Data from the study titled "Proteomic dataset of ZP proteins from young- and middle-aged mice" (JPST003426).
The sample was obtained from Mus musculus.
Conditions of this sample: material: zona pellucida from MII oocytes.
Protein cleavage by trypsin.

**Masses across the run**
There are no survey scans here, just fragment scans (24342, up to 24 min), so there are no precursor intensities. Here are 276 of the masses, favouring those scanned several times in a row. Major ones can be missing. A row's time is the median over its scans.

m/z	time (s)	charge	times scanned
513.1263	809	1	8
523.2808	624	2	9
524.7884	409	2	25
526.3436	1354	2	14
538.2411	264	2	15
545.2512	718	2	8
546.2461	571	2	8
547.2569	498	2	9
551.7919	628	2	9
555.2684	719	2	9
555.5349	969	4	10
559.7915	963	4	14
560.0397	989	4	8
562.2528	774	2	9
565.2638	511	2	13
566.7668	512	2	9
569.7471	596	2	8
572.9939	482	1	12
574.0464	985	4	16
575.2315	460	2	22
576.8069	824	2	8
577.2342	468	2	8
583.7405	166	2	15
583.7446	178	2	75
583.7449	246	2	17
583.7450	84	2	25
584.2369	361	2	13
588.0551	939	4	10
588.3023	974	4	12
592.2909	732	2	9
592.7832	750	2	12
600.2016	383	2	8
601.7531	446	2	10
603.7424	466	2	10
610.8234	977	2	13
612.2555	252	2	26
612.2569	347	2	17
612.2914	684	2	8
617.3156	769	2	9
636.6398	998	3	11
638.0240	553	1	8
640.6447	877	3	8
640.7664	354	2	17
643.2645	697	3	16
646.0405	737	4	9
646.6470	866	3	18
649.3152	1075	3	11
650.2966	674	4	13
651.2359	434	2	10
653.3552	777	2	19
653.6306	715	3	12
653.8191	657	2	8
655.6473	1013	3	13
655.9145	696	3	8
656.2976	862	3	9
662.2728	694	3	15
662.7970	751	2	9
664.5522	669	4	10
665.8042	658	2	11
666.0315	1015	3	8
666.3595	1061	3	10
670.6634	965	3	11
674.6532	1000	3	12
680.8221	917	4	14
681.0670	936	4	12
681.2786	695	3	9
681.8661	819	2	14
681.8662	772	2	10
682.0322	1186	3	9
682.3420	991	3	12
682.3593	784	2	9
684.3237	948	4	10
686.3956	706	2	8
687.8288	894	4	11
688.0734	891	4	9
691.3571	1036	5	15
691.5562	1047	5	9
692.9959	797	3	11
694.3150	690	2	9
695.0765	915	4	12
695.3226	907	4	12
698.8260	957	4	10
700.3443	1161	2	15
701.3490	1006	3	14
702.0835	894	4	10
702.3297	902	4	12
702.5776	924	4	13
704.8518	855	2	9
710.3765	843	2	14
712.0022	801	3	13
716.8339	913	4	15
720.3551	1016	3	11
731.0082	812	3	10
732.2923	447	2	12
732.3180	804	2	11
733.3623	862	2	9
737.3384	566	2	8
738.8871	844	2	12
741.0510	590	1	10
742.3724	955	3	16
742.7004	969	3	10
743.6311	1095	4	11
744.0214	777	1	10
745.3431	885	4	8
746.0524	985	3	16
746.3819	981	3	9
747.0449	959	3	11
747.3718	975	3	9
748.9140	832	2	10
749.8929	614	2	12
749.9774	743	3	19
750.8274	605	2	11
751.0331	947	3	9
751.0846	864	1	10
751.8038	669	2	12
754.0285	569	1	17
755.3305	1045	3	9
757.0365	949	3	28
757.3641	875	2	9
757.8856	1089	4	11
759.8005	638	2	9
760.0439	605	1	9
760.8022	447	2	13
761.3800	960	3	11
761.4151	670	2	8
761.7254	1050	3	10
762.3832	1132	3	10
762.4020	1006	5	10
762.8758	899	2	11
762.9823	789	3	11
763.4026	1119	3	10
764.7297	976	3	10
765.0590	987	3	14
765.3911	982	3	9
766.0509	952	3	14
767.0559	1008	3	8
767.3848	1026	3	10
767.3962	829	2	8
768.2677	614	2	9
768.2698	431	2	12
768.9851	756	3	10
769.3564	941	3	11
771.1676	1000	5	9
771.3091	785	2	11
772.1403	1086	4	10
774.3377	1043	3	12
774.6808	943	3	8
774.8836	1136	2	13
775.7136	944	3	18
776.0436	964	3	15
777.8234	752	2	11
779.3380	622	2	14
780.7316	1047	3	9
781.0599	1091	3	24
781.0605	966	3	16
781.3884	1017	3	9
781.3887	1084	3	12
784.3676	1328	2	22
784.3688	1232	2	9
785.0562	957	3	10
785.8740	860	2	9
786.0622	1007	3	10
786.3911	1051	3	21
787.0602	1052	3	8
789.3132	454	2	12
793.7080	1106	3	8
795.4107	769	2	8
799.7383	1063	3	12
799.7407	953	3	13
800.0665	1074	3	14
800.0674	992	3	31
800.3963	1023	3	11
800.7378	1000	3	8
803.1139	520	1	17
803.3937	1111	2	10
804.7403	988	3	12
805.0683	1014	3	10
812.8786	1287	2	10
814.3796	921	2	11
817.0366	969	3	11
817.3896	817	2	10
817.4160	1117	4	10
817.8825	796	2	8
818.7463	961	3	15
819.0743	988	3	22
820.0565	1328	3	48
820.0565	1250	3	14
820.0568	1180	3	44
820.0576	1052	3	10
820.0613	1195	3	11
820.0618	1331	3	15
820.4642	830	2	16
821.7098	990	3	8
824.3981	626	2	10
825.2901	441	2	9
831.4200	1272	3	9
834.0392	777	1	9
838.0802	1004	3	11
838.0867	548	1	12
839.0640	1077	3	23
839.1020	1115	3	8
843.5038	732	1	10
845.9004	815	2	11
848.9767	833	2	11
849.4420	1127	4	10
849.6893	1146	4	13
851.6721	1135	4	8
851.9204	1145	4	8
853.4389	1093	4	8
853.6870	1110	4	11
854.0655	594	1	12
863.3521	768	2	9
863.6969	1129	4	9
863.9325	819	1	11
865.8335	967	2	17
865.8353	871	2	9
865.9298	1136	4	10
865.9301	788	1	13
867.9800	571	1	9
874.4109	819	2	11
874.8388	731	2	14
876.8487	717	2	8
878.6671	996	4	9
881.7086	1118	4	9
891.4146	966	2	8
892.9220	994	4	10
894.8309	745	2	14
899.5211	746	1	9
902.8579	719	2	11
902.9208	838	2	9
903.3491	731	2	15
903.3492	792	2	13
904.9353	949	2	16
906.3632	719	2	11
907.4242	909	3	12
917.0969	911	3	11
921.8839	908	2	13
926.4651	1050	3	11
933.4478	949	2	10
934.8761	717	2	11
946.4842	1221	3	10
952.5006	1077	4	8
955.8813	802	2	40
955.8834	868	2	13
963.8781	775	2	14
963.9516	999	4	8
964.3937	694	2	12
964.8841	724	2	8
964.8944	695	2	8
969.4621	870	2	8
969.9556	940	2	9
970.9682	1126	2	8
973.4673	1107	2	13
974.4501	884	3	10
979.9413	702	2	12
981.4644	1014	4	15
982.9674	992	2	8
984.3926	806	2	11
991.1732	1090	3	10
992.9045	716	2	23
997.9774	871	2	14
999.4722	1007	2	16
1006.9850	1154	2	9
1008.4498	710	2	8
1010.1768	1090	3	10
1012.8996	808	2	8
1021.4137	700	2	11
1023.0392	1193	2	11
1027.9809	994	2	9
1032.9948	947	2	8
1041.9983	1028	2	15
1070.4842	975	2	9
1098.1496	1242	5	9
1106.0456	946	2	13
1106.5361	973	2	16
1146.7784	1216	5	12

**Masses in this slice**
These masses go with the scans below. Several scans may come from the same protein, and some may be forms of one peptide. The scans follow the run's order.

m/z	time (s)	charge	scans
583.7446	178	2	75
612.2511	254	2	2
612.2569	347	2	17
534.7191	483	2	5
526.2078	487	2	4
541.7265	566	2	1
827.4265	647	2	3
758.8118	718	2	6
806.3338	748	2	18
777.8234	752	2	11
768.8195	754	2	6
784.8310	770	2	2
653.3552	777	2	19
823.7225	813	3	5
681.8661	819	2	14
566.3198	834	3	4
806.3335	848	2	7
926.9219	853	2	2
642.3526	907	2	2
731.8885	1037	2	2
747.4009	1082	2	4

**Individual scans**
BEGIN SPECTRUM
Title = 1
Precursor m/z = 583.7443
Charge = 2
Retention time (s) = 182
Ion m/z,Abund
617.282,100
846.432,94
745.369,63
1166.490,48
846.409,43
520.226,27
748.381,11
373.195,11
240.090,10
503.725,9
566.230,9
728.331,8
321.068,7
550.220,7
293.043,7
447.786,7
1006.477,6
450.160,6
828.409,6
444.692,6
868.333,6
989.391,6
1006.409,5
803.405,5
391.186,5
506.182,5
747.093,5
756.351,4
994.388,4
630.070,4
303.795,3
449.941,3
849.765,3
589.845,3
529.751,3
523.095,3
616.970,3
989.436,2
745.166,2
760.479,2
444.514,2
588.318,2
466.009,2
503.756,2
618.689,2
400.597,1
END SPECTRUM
Matched peaks: 391.19 (y3 +SER) | 520.23 (y4 +E) | 617.28 (y5 +P) | 745.37 (y6 +K) | 373.20 (y6^2) | 846.43 (y7 +T) | 1006.48 (y8 +C(+57.02)) | 321.07 (b2 +C(+57.02)C(+57.02)) | 550.22 (b4 +TK) | 828.41 (y7-18) | 989.44 (y8-17) | 1166.49 (prec)
Best candidate: C(+57.02)C(+57.02)TKPESER 99%
Source protein: Albumin (ALB, P02769, Bos taurus), a common contaminant

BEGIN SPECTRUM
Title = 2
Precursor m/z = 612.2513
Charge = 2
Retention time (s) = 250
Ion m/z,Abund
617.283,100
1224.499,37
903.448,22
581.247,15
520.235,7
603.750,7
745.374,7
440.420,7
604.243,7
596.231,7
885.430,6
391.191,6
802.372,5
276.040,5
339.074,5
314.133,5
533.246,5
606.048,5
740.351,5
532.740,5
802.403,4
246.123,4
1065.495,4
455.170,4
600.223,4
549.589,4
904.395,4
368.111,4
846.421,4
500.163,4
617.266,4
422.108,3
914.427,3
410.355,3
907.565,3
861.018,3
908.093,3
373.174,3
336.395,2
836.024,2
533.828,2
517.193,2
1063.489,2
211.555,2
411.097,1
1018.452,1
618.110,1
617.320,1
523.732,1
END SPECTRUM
Against scan 1, this peptide measures about 57.01 Da heavier. Recurring here: scan 1's y3, y4 and y5. Moved by the same mass: scan 1's y7 to 903.45, y8 to 1063.49.
Matched peaks: 391.19 (y3 +SER) | 520.24 (y4 +E) | 617.28 (y5 +P) | 802.40 (y6 +K(+57.02)) | 903.45 (y7 +T) | 1063.49 (y8 +C(+57.02)) | 422.11 (b3 +C(+57.02)C(+57.02)T) | 373.17 (y3-18) | 885.43 (y7-18) | 523.73 (y8-17^2) | 603.75 (prec-17^2) | 314.13 (PES internal)
Best candidate: C(+57.02)C(+57.02)TK(+57.02)PESER 90%
Source protein: Albumin (ALB, P02769, Bos taurus), a common contaminant

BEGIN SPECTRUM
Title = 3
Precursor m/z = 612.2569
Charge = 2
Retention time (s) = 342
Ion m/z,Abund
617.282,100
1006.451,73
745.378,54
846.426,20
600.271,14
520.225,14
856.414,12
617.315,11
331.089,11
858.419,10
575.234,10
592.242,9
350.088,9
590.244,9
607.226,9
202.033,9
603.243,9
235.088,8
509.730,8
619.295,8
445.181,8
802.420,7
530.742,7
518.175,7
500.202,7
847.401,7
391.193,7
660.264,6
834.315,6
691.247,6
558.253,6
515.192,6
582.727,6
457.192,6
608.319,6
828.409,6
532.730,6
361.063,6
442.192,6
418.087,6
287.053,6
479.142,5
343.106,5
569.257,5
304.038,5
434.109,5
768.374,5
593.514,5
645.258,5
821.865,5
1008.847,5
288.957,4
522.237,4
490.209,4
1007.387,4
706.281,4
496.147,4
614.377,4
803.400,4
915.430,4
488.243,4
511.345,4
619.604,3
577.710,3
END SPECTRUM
Same precursor as scan 2, but 2 min later. A modification may sit on another residue here, which would move the fragments between the two sites. Shared peaks include scan 2's y3, y4 and y5.
Matched peaks: 391.19 (y3 +SER) | 520.23 (y4 +E) | 617.28 (y5 +P) | 745.38 (y6 +K) | 846.43 (y7 +T) | 1006.45 (y8 +C(+57.02)) | 479.14 (b3 +(+57.02)-C(+57.02)C(+57.02)T) | 607.23 (b4 +K) | 828.41 (y7-18) | 350.09 (a2) | 603.24 (prec-18^2)
Best candidate: (+57.02)-C(+57.02)C(+57.02)TKPESER 90%
Source protein: Albumin (ALB, P02769, Bos taurus), a common contaminant

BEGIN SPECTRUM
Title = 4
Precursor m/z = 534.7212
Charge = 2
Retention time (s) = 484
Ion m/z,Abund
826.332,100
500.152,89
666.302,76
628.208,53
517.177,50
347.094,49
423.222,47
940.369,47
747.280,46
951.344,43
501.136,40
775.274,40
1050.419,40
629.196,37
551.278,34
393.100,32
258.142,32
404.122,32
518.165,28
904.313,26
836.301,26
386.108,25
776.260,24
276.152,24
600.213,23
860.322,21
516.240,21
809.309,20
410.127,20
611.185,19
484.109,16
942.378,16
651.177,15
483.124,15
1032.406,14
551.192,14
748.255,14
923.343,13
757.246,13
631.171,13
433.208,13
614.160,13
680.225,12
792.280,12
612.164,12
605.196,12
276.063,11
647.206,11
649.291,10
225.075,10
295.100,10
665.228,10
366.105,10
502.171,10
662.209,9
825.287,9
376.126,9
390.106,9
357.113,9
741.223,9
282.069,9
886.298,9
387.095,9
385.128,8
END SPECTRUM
Matched peaks: 276.15 (y2 +EK) | 423.22 (y3 +F) | 551.28 (y4 +Q) | 666.30 (y5 +D) | 826.33 (y6 +C(+57.02)) | 940.37 (y7 +N) | 518.17 (b4) | 258.14 (y2-18) | 809.31 (y6-17) | 923.34 (y7-17) | 385.13 (b3-18) | 386.11 (b3-17) | 500.15 (b4-18) | 501.14 (b4-17) | 628.21 (b5-18) | 629.20 (b5-17) | 775.27 (b6-18) | 776.26 (b6-17) | 904.31 (b7-18) | 276.06 (C(+57.02)D internal) | 390.11 (NC(+57.02)D internal) | 404.12 (C(+57.02)DQ internal)
Best candidate: QNC(+57.02)DQFEK 99%
Source protein: Albumin (ALB, P02769, Bos taurus), a common contaminant

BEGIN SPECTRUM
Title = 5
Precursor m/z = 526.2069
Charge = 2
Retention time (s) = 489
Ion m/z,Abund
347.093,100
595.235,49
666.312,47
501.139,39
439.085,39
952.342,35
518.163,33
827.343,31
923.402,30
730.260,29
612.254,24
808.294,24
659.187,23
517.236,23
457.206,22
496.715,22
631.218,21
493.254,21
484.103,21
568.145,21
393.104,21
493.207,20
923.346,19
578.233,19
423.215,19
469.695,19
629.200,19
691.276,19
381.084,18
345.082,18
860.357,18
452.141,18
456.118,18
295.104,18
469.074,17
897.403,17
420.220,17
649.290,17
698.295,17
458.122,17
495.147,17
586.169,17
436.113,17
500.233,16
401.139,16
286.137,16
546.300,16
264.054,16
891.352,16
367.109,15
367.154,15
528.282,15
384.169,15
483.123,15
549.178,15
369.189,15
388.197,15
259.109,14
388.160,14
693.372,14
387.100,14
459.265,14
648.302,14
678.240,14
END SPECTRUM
Matched peaks: 649.29 (y5) | 923.35 (y7 +NC(+57.02)) | 518.16 (b4) | 629.20 (b5 +Q(-17.03)) | 517.24 (y4-17) | 501.14 (b4-17)
Best candidate: QNC(+57.02)DQ(-17.03)FEK 15%; QN(-17.03)C(+57.02)DQFEK 10%; Q(-17.03)NC(+57.02)DQFEK 10%; none of these 65%
These differ only in where the modification sits.
Source protein: Albumin (ALB, P02769, Bos taurus), a common contaminant, if the peptide is right

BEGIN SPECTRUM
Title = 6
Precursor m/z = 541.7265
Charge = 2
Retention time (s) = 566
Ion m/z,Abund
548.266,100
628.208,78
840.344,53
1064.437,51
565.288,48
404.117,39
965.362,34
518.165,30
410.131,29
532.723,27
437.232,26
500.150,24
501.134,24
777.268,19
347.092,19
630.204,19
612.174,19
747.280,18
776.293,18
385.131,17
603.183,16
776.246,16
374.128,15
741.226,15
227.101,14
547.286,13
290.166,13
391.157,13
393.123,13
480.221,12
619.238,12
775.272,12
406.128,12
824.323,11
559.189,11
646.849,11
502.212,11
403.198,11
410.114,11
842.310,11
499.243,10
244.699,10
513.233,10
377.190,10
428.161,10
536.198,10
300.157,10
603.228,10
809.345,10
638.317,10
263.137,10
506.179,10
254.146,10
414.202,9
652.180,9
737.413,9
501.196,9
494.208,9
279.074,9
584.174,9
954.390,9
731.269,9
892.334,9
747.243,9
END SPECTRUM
Compared with scan 4, the neutral mass is about 14.01 Da heavier. Shared peaks include that scan's b4. Moved by the same mass: that scan's y2 to 290.17, y3 to 437.23, y4 to 565.29, y6 to 840.34, y7 to 954.39.
Matched peaks: 290.17 (y2 +E(+14.02)K) | 437.23 (y3 +F) | 565.29 (y4 +Q) | 840.34 (y6 +C(+57.02)D) | 954.39 (y7 +N) | 518.17 (b4) | 547.29 (y4-18) | 548.27 (y4-17) | 500.15 (b4-18) | 501.13 (b4-17) | 628.21 (b5-18) | 775.27 (b6-18) | 776.25 (b6-17) | 532.72 (prec-18^2) | 391.16 (DQF internal) | 404.12 (C(+57.02)DQ internal)
Best candidate: QNC(+57.02)DQFE(+14.02)K 90%
Source protein: Albumin (ALB, P02769, Bos taurus), a common contaminant

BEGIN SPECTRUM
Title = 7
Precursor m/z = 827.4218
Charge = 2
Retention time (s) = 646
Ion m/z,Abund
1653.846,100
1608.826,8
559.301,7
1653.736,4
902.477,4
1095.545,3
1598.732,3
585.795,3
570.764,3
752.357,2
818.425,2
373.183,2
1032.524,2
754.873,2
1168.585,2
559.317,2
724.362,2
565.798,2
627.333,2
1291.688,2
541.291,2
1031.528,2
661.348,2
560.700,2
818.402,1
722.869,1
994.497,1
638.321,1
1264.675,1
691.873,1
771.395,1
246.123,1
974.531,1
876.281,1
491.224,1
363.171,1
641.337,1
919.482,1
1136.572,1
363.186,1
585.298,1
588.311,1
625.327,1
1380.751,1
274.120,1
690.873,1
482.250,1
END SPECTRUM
Matched peaks: 363.19 (y3 +SEK) | 559.30 (y5 +PV) | 902.48 (y7 +K(+114.03)T) | 1031.53 (y8 +E) | 1168.59 (y9 +H) | 641.34 (y10^2 +L) | 1380.75 (y11 +V) | 690.87 (y11^2) | 274.12 (b2 +LC(+57.02)) | 373.18 (b3 +V) | 994.50 (b7) | 1095.55 (b8 +T) | 1291.69 (b10 +PV) | 541.29 (y5-18) | 246.12 (a2) | 818.43 (prec-18^2) | 1653.85 (prec)
Best candidate: LC(+57.02)VLHEK(+114.03)TPVSEK 90%
Source protein: Albumin (ALB, P02769, Bos taurus), a common contaminant

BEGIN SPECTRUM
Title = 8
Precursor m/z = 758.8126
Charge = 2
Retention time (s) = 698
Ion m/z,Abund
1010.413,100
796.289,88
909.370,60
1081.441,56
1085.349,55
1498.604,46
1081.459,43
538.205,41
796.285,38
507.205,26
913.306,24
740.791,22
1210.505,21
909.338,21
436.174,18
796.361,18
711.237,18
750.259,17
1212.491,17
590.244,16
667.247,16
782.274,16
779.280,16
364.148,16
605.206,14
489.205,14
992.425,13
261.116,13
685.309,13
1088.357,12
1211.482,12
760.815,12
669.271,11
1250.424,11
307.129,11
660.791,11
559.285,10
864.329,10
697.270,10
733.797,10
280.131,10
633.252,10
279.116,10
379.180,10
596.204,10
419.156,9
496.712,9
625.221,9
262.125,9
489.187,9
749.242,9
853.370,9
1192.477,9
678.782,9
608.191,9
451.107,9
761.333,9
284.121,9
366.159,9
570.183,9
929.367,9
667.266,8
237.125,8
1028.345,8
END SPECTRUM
Matched peaks: 538.21 (y4) | 667.25 (y5 +E) | 796.29 (y6 +E) | 909.37 (y7 +L) | 1010.41 (y8 +T) | 1081.46 (y9 +A) | 1210.51 (y10 +E) | 307.13 (b2 +E(+14.02)Y) | 436.17 (b3 +E) | 507.21 (b4 +A) | 779.28 (y6-17) | 992.43 (y8-18) | 496.71 (y8-18^2) | 1192.48 (y10-18) | 678.78 (y11-17^2) | 489.21 (b4-18) | 590.24 (b5-18) | 364.15 (YEA internal)
Best candidate: E(+14.02)YEATLEEC(+57.02)C(+57.02)AK 85%; none of these 15%
Source protein: Albumin (ALB, P02769, Bos taurus), a common contaminant

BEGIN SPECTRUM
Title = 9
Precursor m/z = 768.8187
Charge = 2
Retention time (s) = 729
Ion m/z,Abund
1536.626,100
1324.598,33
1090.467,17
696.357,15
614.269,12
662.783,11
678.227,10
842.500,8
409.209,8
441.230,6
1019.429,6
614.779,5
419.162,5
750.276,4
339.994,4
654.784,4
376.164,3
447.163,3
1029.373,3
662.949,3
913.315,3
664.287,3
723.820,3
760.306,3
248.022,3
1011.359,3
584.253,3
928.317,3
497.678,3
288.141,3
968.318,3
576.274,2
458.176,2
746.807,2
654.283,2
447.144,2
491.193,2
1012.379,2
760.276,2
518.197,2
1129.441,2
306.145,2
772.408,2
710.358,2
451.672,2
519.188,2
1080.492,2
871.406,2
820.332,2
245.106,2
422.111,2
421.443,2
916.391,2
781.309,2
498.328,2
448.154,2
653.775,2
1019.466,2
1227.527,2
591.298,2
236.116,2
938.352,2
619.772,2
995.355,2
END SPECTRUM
Matched peaks: 409.21 (y3 +FDK) | 696.36 (y6 +STV) | 1019.47 (y8 +C(+57.02)Y) | 1090.47 (y9 +A) | 1227.53 (y10 +H) | 614.27 (y10^2) | 1324.60 (y11 +P) | 447.16 (b4) | 518.20 (b5 +A) | 678.23 (b6 +C(+57.02)) | 928.32 (b8 +YS) | 1029.37 (b9 +T) | 654.28 (y11-17^2) | 1011.36 (b9-18) | 760.31 (prec-17^2) | 654.78 (y11-17^2 M+1)
Best candidate: D(-18.01)DPHAC(+57.02)YSTVFDK 45%; DD(-18.01)PHAC(+57.02)YSTVFDK 45%
These differ only in where the modification sits.
Source protein: Albumin (ALB, P02769, Bos taurus), a common contaminant

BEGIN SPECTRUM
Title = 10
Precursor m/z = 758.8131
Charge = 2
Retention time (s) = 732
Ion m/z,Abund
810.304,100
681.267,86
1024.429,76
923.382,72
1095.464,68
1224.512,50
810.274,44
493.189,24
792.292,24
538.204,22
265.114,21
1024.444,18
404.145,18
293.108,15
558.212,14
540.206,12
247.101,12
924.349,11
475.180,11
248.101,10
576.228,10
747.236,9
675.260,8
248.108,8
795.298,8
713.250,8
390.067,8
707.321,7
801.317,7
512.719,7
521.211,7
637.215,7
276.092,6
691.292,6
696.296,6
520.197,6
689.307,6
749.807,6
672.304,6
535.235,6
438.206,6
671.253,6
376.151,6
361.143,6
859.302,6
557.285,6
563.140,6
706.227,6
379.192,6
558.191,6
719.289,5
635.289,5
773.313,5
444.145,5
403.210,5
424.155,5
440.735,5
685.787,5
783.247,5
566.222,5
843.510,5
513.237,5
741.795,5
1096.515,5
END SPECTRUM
Matched peaks: 538.20 (y4) | 681.27 (y5 +E(+14.02)) | 810.30 (y6 +E) | 923.38 (y7 +L) | 1024.44 (y8 +T) | 512.72 (y8^2) | 1095.46 (y9 +A) | 1224.51 (y10 +E) | 293.11 (b2 +EY) | 493.19 (b4 +EA) | 707.32 (b6 +TL) | 361.14 (y3-17) | 520.20 (y4-18) | 792.29 (y6-18) | 685.79 (y11-17^2) | 404.15 (b3-18) | 475.18 (b4-18) | 576.23 (b5-18) | 689.31 (b6-18) | 265.11 (a2) | 749.81 (prec-18^2)
Best candidate: EYEATLEE(+14.02)C(+57.02)C(+57.02)AK 90%
Source protein: Albumin (ALB, P02769, Bos taurus), a common contaminant

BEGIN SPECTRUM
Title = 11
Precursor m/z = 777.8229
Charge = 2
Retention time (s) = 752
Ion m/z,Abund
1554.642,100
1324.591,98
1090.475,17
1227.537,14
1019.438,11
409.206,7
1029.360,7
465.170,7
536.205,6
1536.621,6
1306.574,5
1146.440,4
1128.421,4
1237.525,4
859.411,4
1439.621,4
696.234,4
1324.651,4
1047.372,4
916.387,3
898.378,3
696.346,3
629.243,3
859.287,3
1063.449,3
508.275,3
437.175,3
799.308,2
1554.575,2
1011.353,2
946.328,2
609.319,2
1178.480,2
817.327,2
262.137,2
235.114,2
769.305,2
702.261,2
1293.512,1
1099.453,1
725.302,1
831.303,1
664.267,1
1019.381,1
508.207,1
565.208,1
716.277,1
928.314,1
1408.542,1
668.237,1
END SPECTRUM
Matched peaks: 262.14 (y2 +DK) | 409.21 (y3 +F) | 508.28 (y4 +V) | 609.32 (y5 +T) | 696.35 (y6 +S) | 859.41 (y7 +Y) | 1019.44 (y8 +C(+57.02)) | 1090.48 (y9 +A) | 1227.54 (y10 +H) | 1324.59 (y11 +P) | 1439.62 (y12 +D) | 465.17 (b4) | 536.21 (b5 +A) | 696.23 (b6 +C(+57.02)) | 859.29 (b7 +Y) | 946.33 (b8 +S) | 1047.37 (b9 +T) | 1146.44 (b10 +V) | 1293.51 (b11 +F) | 1408.54 (b12 +D) | 1306.57 (y11-18) | 928.31 (b8-18) | 1029.36 (b9-18) | 1128.42 (b10-18) | 437.18 (a4) | 508.21 (a5) | 668.24 (a6) | 831.30 (a7) | 1019.38 (a9) | 769.31 (prec-17^2) | 1554.64 (prec) | 629.24 (PHAC(+57.02)Y internal) | 716.28 (PHAC(+57.02)YS internal)
Best candidate: DDPHAC(+57.02)YSTVFDK 99%
Source protein: Albumin (ALB, P02769, Bos taurus), a common contaminant

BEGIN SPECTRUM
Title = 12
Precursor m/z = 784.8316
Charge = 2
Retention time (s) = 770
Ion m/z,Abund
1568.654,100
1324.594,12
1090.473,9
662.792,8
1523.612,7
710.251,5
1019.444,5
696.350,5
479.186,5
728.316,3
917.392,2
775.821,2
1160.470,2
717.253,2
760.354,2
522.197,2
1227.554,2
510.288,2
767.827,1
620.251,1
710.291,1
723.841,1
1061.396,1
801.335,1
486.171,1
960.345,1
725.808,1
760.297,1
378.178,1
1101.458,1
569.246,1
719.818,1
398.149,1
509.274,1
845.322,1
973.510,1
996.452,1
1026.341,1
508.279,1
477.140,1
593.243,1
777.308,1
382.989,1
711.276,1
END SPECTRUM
Matched peaks: no assignments
Best candidate: none found

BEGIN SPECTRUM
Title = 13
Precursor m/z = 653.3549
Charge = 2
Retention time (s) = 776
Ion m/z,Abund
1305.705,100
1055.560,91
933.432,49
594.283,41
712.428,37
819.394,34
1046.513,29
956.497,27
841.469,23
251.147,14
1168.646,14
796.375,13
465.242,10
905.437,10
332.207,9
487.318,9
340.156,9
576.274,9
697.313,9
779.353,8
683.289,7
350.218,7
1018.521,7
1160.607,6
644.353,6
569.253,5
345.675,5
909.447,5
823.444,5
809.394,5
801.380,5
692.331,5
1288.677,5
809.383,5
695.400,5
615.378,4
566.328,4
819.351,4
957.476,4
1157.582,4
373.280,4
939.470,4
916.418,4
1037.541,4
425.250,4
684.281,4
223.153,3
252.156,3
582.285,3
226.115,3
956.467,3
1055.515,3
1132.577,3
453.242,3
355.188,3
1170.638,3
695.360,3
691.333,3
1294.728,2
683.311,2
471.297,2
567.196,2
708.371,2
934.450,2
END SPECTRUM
Matched peaks: 373.28 (y3 +LIK) | 487.32 (y4 +N) | 615.38 (y5 +Q) | 712.43 (y6 +P) | 841.47 (y7 +E) | 956.50 (y8 +D) | 1055.56 (y9 +V) | 1168.65 (y10 +L) | 251.15 (b2 +HL) | 350.22 (b3 +V) | 465.24 (b4 +D) | 594.28 (b5 +E) | 691.33 (b6 +P) | 819.39 (b7 +Q) | 933.43 (b8 +N) | 1046.51 (b9 +L) | 695.40 (y6-17) | 939.47 (y8-17) | 1037.54 (y9-18) | 332.21 (b3-18) | 576.27 (b5-18) | 801.38 (b7-18) | 916.42 (b8-17) | 223.15 (a2) | 905.44 (a8) | 1018.52 (a9) | 644.35 (prec-18^2) | 1305.71 (prec) | 226.12 (PQ internal) | 340.16 (PQN internal) | 453.24 (PQNL internal) | 566.33 (PQNLI internal)
Best candidate: HLVDEPQNLIK 99%
Source protein: Albumin (ALB, P02769, Bos taurus), a common contaminant

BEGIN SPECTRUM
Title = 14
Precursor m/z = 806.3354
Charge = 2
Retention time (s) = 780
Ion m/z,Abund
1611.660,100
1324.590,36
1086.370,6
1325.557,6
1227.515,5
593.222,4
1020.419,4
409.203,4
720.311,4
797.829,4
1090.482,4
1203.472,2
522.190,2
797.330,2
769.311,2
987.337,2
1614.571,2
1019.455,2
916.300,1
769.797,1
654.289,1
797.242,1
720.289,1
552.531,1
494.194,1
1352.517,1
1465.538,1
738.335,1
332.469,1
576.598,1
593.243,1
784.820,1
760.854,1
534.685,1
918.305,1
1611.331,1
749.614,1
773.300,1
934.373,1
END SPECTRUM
Matched peaks: 409.20 (y3 +FDK) | 1019.46 (y8) | 1090.48 (y9 +A) | 1227.52 (y10 +H) | 1324.59 (y11 +P) | 720.31 (y12^2 +D) | 522.19 (b4) | 593.22 (b5 +A) | 1203.47 (b10) | 1465.54 (b12 +FD) | 654.29 (y11-17^2) | 1086.37 (b9-18) | 593.24 (b10-18^2) | 494.19 (a4) | 797.33 (prec-18^2) | 797.83 (prec-17^2) | 1611.66 (prec)
Best candidate: (+57.02)-DDPHAC(+57.02)YSTVFDK 25%; D(+57.02)DPHAC(+57.02)YSTVFDK 15%; none of these 60%
These differ only in where the modification sits.
Source protein: Albumin (ALB, P02769, Bos taurus), a common contaminant, if the peptide is right

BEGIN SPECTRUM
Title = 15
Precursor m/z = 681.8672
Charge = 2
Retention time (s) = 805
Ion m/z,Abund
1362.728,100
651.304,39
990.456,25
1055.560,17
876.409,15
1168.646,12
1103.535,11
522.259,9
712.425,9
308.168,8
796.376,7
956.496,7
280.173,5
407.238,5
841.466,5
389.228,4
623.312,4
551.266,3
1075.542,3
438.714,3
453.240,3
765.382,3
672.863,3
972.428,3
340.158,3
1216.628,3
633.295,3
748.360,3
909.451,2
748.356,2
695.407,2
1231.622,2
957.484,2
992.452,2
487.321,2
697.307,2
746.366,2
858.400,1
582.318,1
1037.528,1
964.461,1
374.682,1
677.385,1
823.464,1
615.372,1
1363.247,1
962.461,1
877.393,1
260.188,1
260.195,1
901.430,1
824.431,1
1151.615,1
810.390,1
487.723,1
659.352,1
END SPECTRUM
Compared with scan 13, this peptide measures about 57.02 Da heavier. Recurring here: scan 13's y4, y5, y6, y7, y8, y9 and y10. Moved by the same mass: that scan's b2 to 308.17, b3 to 407.24, b4 to 522.26, b5 to 651.30, b6 to 748.36.
Matched peaks: 260.20 (y2 +IK) | 487.32 (y4 +NL) | 615.37 (y5 +Q) | 712.43 (y6 +P) | 841.47 (y7 +E) | 956.50 (y8 +D) | 1055.56 (y9 +V) | 1168.65 (y10 +L) | 308.17 (b2 +H(+57.02)L) | 407.24 (b3 +V) | 522.26 (b4 +D) | 651.30 (b5 +E) | 748.36 (b6 +P) | 374.68 (b6^2) | 876.41 (b7 +Q) | 438.71 (b7^2) | 990.46 (b8 +N) | 1103.54 (b9 +L) | 1216.63 (b10 +I) | 695.41 (y6-17) | 823.46 (y7-18) | 824.43 (y7-17) | 1151.62 (y10-17) | 389.23 (b3-18) | 633.30 (b5-18) | 858.40 (b7-18) | 972.43 (b8-18) | 280.17 (a2) | 623.31 (a5) | 962.46 (a8) | 1075.54 (a9) | 672.86 (prec-18^2) | 1362.73 (prec) | 340.16 (PQN internal) | 453.24 (PQNL internal)
Best candidate: H(+57.02)LVDEPQNLIK 50%; (+57.02)-HLVDEPQNLIK 40%
These differ only in where the modification sits.
Source protein: Albumin (ALB, P02769, Bos taurus), a common contaminant

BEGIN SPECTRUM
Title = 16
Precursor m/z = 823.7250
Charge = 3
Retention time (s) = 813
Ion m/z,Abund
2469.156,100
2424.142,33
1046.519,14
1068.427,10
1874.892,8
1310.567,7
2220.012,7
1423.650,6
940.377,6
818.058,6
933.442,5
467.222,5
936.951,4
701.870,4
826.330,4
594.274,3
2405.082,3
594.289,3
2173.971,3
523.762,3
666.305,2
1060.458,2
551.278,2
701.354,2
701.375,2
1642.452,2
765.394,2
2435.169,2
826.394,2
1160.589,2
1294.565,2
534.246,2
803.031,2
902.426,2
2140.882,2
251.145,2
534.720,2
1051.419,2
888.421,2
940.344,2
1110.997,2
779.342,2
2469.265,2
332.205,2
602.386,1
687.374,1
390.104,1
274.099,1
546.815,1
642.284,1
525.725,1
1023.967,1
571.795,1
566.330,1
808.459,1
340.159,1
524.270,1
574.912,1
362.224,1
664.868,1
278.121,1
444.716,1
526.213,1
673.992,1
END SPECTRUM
Relative to scan 13, this peptide measures about 1163.46 Da heavier. Recurring here: scan 13's b2, b5, b8 and b9.
Matched peaks: 551.28 (y4) | 666.31 (y5 +D) | 826.33 (y6 +C(+57.02)) | 940.38 (y7 +N) | 1068.43 (y8 +Q) | 534.72 (y8^2) | 1310.57 (y9 +K(+114.03)) | 1423.65 (y10 +I) | 1060.46 (y16^2) | 251.15 (b2 +HL) | 594.29 (b5 +VDE) | 933.44 (b8 +PQN) | 467.22 (b8^2) | 1046.52 (b9 +L) | 523.76 (b9^2) | 701.38 (b11^2 +IK(+114.03)) | 765.39 (b12^2 +Q) | 902.43 (b14^2 +NC(+57.02)) | 1023.97 (b16^2 +DQ) | 534.25 (y4-17) | 1051.42 (y8-17) | 525.73 (y8-18^2) | 526.21 (y8-17^2) | 332.21 (b3-18) | 571.80 (b10-17^2) | 818.06 (prec-17^3) | 2469.16 (prec) | 340.16 (PQN internal) | 390.10 (NC(+57.02)D internal)
Best candidate: HLVDEPQNLIK(+114.03)QNC(+57.02)DQFEK 90%
Source protein: Albumin (ALB, P02769, Bos taurus), a common contaminant

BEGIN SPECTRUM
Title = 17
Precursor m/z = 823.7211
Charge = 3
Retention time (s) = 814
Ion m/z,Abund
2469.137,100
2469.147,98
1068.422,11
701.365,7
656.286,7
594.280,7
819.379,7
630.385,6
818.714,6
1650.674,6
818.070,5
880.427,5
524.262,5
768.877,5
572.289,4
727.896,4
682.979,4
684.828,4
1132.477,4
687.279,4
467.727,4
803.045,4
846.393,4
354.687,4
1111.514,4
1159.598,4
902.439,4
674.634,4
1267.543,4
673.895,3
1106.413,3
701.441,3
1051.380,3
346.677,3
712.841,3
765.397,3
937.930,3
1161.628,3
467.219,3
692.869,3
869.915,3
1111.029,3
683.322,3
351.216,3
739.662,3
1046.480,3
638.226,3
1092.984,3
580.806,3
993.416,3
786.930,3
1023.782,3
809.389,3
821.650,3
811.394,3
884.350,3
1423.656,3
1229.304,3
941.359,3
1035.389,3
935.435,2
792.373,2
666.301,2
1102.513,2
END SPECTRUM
Matched peaks: 666.30 (y5) | 1068.42 (y8 +QNC(+57.02)) | 1423.66 (y10 +IK(+114.03)) | 768.88 (y11^2 +L) | 594.28 (b5) | 819.38 (b7 +PQ) | 467.22 (b8^2 +N) | 1159.60 (b10 +LI) | 701.37 (b11^2 +K(+114.03)) | 765.40 (b12^2 +Q) | 902.44 (b14^2 +NC(+57.02)) | 2469.15 (prec)
Best candidate: HLVDEPQNLIK(+114.03)QNC(+57.02)DQFEK 40%; none of these 60%
Source protein: Albumin (ALB, P02769, Bos taurus), a common contaminant, if the peptide is right

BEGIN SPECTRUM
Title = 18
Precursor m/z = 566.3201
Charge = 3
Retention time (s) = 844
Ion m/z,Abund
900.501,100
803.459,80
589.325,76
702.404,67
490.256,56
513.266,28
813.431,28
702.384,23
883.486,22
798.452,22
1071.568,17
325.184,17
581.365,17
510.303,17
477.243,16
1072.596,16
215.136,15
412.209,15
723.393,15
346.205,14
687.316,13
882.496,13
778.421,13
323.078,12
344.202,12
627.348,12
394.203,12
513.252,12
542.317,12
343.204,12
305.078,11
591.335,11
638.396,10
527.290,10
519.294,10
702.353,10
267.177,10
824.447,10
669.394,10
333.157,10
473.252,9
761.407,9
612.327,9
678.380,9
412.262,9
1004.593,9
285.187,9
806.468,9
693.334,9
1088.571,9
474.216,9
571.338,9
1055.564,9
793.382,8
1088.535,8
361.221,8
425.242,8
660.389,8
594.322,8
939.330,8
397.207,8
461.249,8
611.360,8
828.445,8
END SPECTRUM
Matched peaks: 361.22 (y3 +VSR) | 490.26 (y4 +E) | 589.33 (y5 +V) | 702.40 (y6 +L) | 803.46 (y7 +T) | 900.50 (y8 +P) | 1088.57 (y10 +ST) | 594.32 (y11^2 +V) | 285.19 (b2 +(+57.02)-KV) | 510.30 (b4 +PQ) | 343.20 (y3-18) | 882.50 (y8-18) | 883.49 (y8-17) | 1071.57 (y10-17) | 267.18 (b2-18) | 678.38 (b6-18) | 215.14 (TL internal) | 325.18 (VPQ internal)
Best candidate: (+57.02)-KVPQVSTPTLVEVSR 60%; K(+57.02)VPQVSTPTLVEVSR 10%; none of these 30%
These differ only in where the modification sits.
Source protein: Albumin (ALB, P02769, Bos taurus), a common contaminant, if the peptide is right

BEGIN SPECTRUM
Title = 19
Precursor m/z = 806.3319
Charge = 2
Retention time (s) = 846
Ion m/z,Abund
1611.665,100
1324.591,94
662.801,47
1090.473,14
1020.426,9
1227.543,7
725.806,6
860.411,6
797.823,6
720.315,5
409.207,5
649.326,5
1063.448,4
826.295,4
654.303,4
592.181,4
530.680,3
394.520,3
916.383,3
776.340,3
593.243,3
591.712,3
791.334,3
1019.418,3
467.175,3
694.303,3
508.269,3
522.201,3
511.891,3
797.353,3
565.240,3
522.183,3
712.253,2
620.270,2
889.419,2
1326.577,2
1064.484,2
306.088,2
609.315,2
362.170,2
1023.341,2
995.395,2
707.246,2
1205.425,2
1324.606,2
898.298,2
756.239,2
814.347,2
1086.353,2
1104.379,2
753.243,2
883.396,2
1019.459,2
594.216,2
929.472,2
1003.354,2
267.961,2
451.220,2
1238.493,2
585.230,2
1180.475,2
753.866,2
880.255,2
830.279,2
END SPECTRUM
Against scan 11, the neutral mass is about 57.02 Da heavier. Shared peaks include that scan's y3, y4, y5, y8, y9, y10 and y11. Shifted by that mass: that scan's b4 to 522.20, b8 to 1003.35.
Matched peaks: 409.21 (y3 +FDK) | 508.27 (y4 +V) | 609.32 (y5 +T) | 1019.46 (y8 +C(+57.02)YS) | 1090.47 (y9 +A) | 1227.54 (y10 +H) | 1324.61 (y11 +P) | 662.80 (y11^2) | 720.32 (y12^2 +D) | 522.20 (b4) | 1003.35 (b8) | 898.30 (b7-18) | 593.24 (b10-18^2) | 797.82 (prec-17^2) | 1611.67 (prec) | 362.17 (VFD internal) | 451.22 (YSTV internal)
Best candidate: (+57.02)-DDPHAC(+57.02)YSTVFDK 55%; D(+57.02)DPHAC(+57.02)YSTVFDK 20%; none of these 25%
These differ only in where the modification sits.
Source protein: Albumin (ALB, P02769, Bos taurus), a common contaminant, if the peptide is right

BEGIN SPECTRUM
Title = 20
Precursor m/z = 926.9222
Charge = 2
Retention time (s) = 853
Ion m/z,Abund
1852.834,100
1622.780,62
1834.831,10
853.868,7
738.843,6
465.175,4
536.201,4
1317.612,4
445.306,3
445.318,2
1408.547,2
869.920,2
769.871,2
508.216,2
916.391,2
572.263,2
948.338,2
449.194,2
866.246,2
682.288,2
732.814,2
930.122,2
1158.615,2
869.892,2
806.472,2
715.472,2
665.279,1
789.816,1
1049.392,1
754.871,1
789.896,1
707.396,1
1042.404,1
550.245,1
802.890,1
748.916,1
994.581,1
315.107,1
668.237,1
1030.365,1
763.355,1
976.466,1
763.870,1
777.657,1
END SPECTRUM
Compared with scan 11, the neutral mass is about 298.20 Da heavier. Recurring here: scan 11's b4, b5 and b12. Moved by the same mass: scan 11's y3 to 707.40 (y5 here), y4 to 806.47 (y6 here), y11 to 1622.78 (y13 here).
Matched peaks: 445.32 (y3 +K(+57.02)LK) | 707.40 (y5 +FD) | 806.47 (y6 +V) | 1622.78 (y13) | 465.18 (b4) | 536.20 (b5 +A) | 1408.55 (b12) | 853.87 (b14^2 +K(+57.02)L) | 754.87 (y12-17^2) | 802.89 (y13-18^2) | 1852.83 (prec)
Best candidate: DDPHAC(+57.02)YSTVFDK(+57.02)LK 70%; none of these 30%
Source protein: Albumin (ALB, P02769, Bos taurus), a common contaminant, if the peptide is right

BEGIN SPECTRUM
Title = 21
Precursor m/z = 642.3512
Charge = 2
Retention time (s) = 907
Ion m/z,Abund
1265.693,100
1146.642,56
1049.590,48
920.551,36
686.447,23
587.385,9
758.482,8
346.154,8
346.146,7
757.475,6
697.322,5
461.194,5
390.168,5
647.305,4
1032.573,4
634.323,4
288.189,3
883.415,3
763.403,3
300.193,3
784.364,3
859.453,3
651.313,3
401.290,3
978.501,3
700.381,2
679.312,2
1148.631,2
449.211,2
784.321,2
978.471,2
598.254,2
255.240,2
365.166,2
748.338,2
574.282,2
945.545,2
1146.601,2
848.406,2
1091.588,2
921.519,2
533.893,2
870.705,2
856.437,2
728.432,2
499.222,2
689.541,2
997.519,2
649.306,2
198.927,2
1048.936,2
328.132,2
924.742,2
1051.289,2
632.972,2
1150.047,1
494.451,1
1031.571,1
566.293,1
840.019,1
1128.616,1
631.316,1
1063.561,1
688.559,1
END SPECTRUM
Matched peaks: 401.29 (y3 +LLR) | 587.39 (y5 +SV) | 686.45 (y6 +V) | 757.48 (y7 +A) | 920.55 (y8 +Y) | 1049.59 (y9 +E) | 1146.64 (y10 +P) | 598.25 (b5) | 697.32 (b6 +V) | 784.36 (b7 +S) | 883.42 (b8 +V) | 1031.57 (y9-18) | 1032.57 (y9-17) | 1128.62 (y10-18) | 346.15 (b3-18) | 679.31 (b6-18) | 978.50 (b9-18) | 1091.59 (b10-18)
Best candidate: HPEYAVSVLLR 99%
Source protein: Albumin (ALB, P02769, Bos taurus), a common contaminant

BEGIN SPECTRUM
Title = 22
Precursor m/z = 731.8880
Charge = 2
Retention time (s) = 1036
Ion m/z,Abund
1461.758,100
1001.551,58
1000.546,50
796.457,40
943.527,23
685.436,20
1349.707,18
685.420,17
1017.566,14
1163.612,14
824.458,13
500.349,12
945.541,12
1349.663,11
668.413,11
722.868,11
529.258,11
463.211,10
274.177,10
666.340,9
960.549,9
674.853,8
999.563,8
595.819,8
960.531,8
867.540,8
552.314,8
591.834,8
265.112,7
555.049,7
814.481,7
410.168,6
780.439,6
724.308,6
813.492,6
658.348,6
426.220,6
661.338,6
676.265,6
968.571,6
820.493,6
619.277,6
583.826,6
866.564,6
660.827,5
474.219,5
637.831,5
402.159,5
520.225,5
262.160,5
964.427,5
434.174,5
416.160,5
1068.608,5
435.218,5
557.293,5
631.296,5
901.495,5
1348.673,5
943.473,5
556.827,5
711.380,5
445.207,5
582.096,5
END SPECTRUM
Matched peaks: no assignments
Best candidate: unknown

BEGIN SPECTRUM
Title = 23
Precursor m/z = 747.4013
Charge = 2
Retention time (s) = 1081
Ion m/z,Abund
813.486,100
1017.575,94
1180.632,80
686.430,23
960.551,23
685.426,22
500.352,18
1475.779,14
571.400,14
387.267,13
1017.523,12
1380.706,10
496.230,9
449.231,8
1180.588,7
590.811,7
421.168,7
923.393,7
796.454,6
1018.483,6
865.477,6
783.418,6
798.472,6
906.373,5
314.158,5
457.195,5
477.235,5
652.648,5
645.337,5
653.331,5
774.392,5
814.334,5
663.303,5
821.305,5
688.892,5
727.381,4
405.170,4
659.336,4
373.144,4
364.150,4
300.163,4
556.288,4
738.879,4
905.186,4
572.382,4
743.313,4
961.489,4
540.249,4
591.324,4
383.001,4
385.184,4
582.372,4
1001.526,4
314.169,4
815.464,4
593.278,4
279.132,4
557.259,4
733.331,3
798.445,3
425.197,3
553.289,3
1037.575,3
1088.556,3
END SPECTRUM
Matched peaks: 387.27 (y3 +LVR) | 500.35 (y4 +I) | 685.43 (y6 +NA) | 813.49 (y7 +Q) | 960.55 (y8 +F) | 1017.58 (y9 +G) | 1180.63 (y10 +Y) | 590.81 (y10^2) | 1380.71 (y12 +GE(+14.02)) | 314.17 (b3 +LGE(+14.02)) | 477.24 (b4 +Y) | 796.45 (y7-17) | 663.30 (b6-18) | 738.88 (prec-17^2) | 421.17 (GE(+14.02)YG internal)
Best candidate: LGE(+14.02)YGFQNAILVR 45%; LGE(+14.02)YGFQNALIVR 45%
Mass alone cannot separate the I and L versions.
Source protein: Albumin (ALB, P02769, Bos taurus), a common contaminant

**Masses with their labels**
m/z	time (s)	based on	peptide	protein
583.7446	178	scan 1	C(+57.02)C(+57.02)TKPESER	ALB of Bos taurus, a contaminant
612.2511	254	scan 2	C(+57.02)C(+57.02)TK(+57.02)PESER	ALB of Bos taurus, a contaminant
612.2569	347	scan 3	(+57.02)-C(+57.02)C(+57.02)TKPESER	ALB of Bos taurus, a contaminant
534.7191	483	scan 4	QNC(+57.02)DQFEK	ALB of Bos taurus, a contaminant
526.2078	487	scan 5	QNC(+57.02)DQ(-17.03)FEK (only a guess)	ALB of Bos taurus, a contaminant, if the peptide is right
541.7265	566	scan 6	QNC(+57.02)DQFE(+14.02)K	ALB of Bos taurus, a contaminant
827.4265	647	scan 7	LC(+57.02)VLHEK(+114.03)TPVSEK	ALB of Bos taurus, a contaminant
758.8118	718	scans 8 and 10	EYEATLEE(+14.02)C(+57.02)C(+57.02)AK	ALB of Bos taurus, a contaminant
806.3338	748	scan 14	(+57.02)-DDPHAC(+57.02)YSTVFDK (only a guess)	ALB of Bos taurus, a contaminant, if the peptide is right
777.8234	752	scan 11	DDPHAC(+57.02)YSTVFDK	ALB of Bos taurus, a contaminant
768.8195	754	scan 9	D(-18.01)DPHAC(+57.02)YSTVFDK (site uncertain)	ALB of Bos taurus, a contaminant
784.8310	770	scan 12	no label	-
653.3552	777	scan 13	HLVDEPQNLIK	ALB of Bos taurus, a contaminant
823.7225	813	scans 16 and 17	HLVDEPQNLIK(+114.03)QNC(+57.02)DQFEK	ALB of Bos taurus, a contaminant
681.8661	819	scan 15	H(+57.02)LVDEPQNLIK (site uncertain)	ALB of Bos taurus, a contaminant
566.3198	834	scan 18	(+57.02)-KVPQVSTPTLVEVSR (uncertain)	ALB of Bos taurus, a contaminant, if the peptide is right
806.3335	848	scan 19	(+57.02)-DDPHAC(+57.02)YSTVFDK (uncertain)	ALB of Bos taurus, a contaminant, if the peptide is right
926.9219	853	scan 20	DDPHAC(+57.02)YSTVFDK(+57.02)LK (uncertain)	ALB of Bos taurus, a contaminant, if the peptide is right
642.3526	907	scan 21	HPEYAVSVLLR	ALB of Bos taurus, a contaminant
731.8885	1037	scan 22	no label	-
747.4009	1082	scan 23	LGE(+14.02)YGFQNAILVR (I or L uncertain)	ALB of Bos taurus, a contaminant

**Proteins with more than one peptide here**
- Scans 1, 2, 3, 4, 6, 7, 8, 9, 10, 11, 13, 15, 16, 21 and 23: 9 peptides of Albumin (ALB, P02769, Bos taurus), a common contaminant. These scans cover residues 361-371, 375-399, 402-433, 460-468 and 483-495 of its 607 residues. Scans 5, 14, 17, 18, 19 and 20 may belong here too.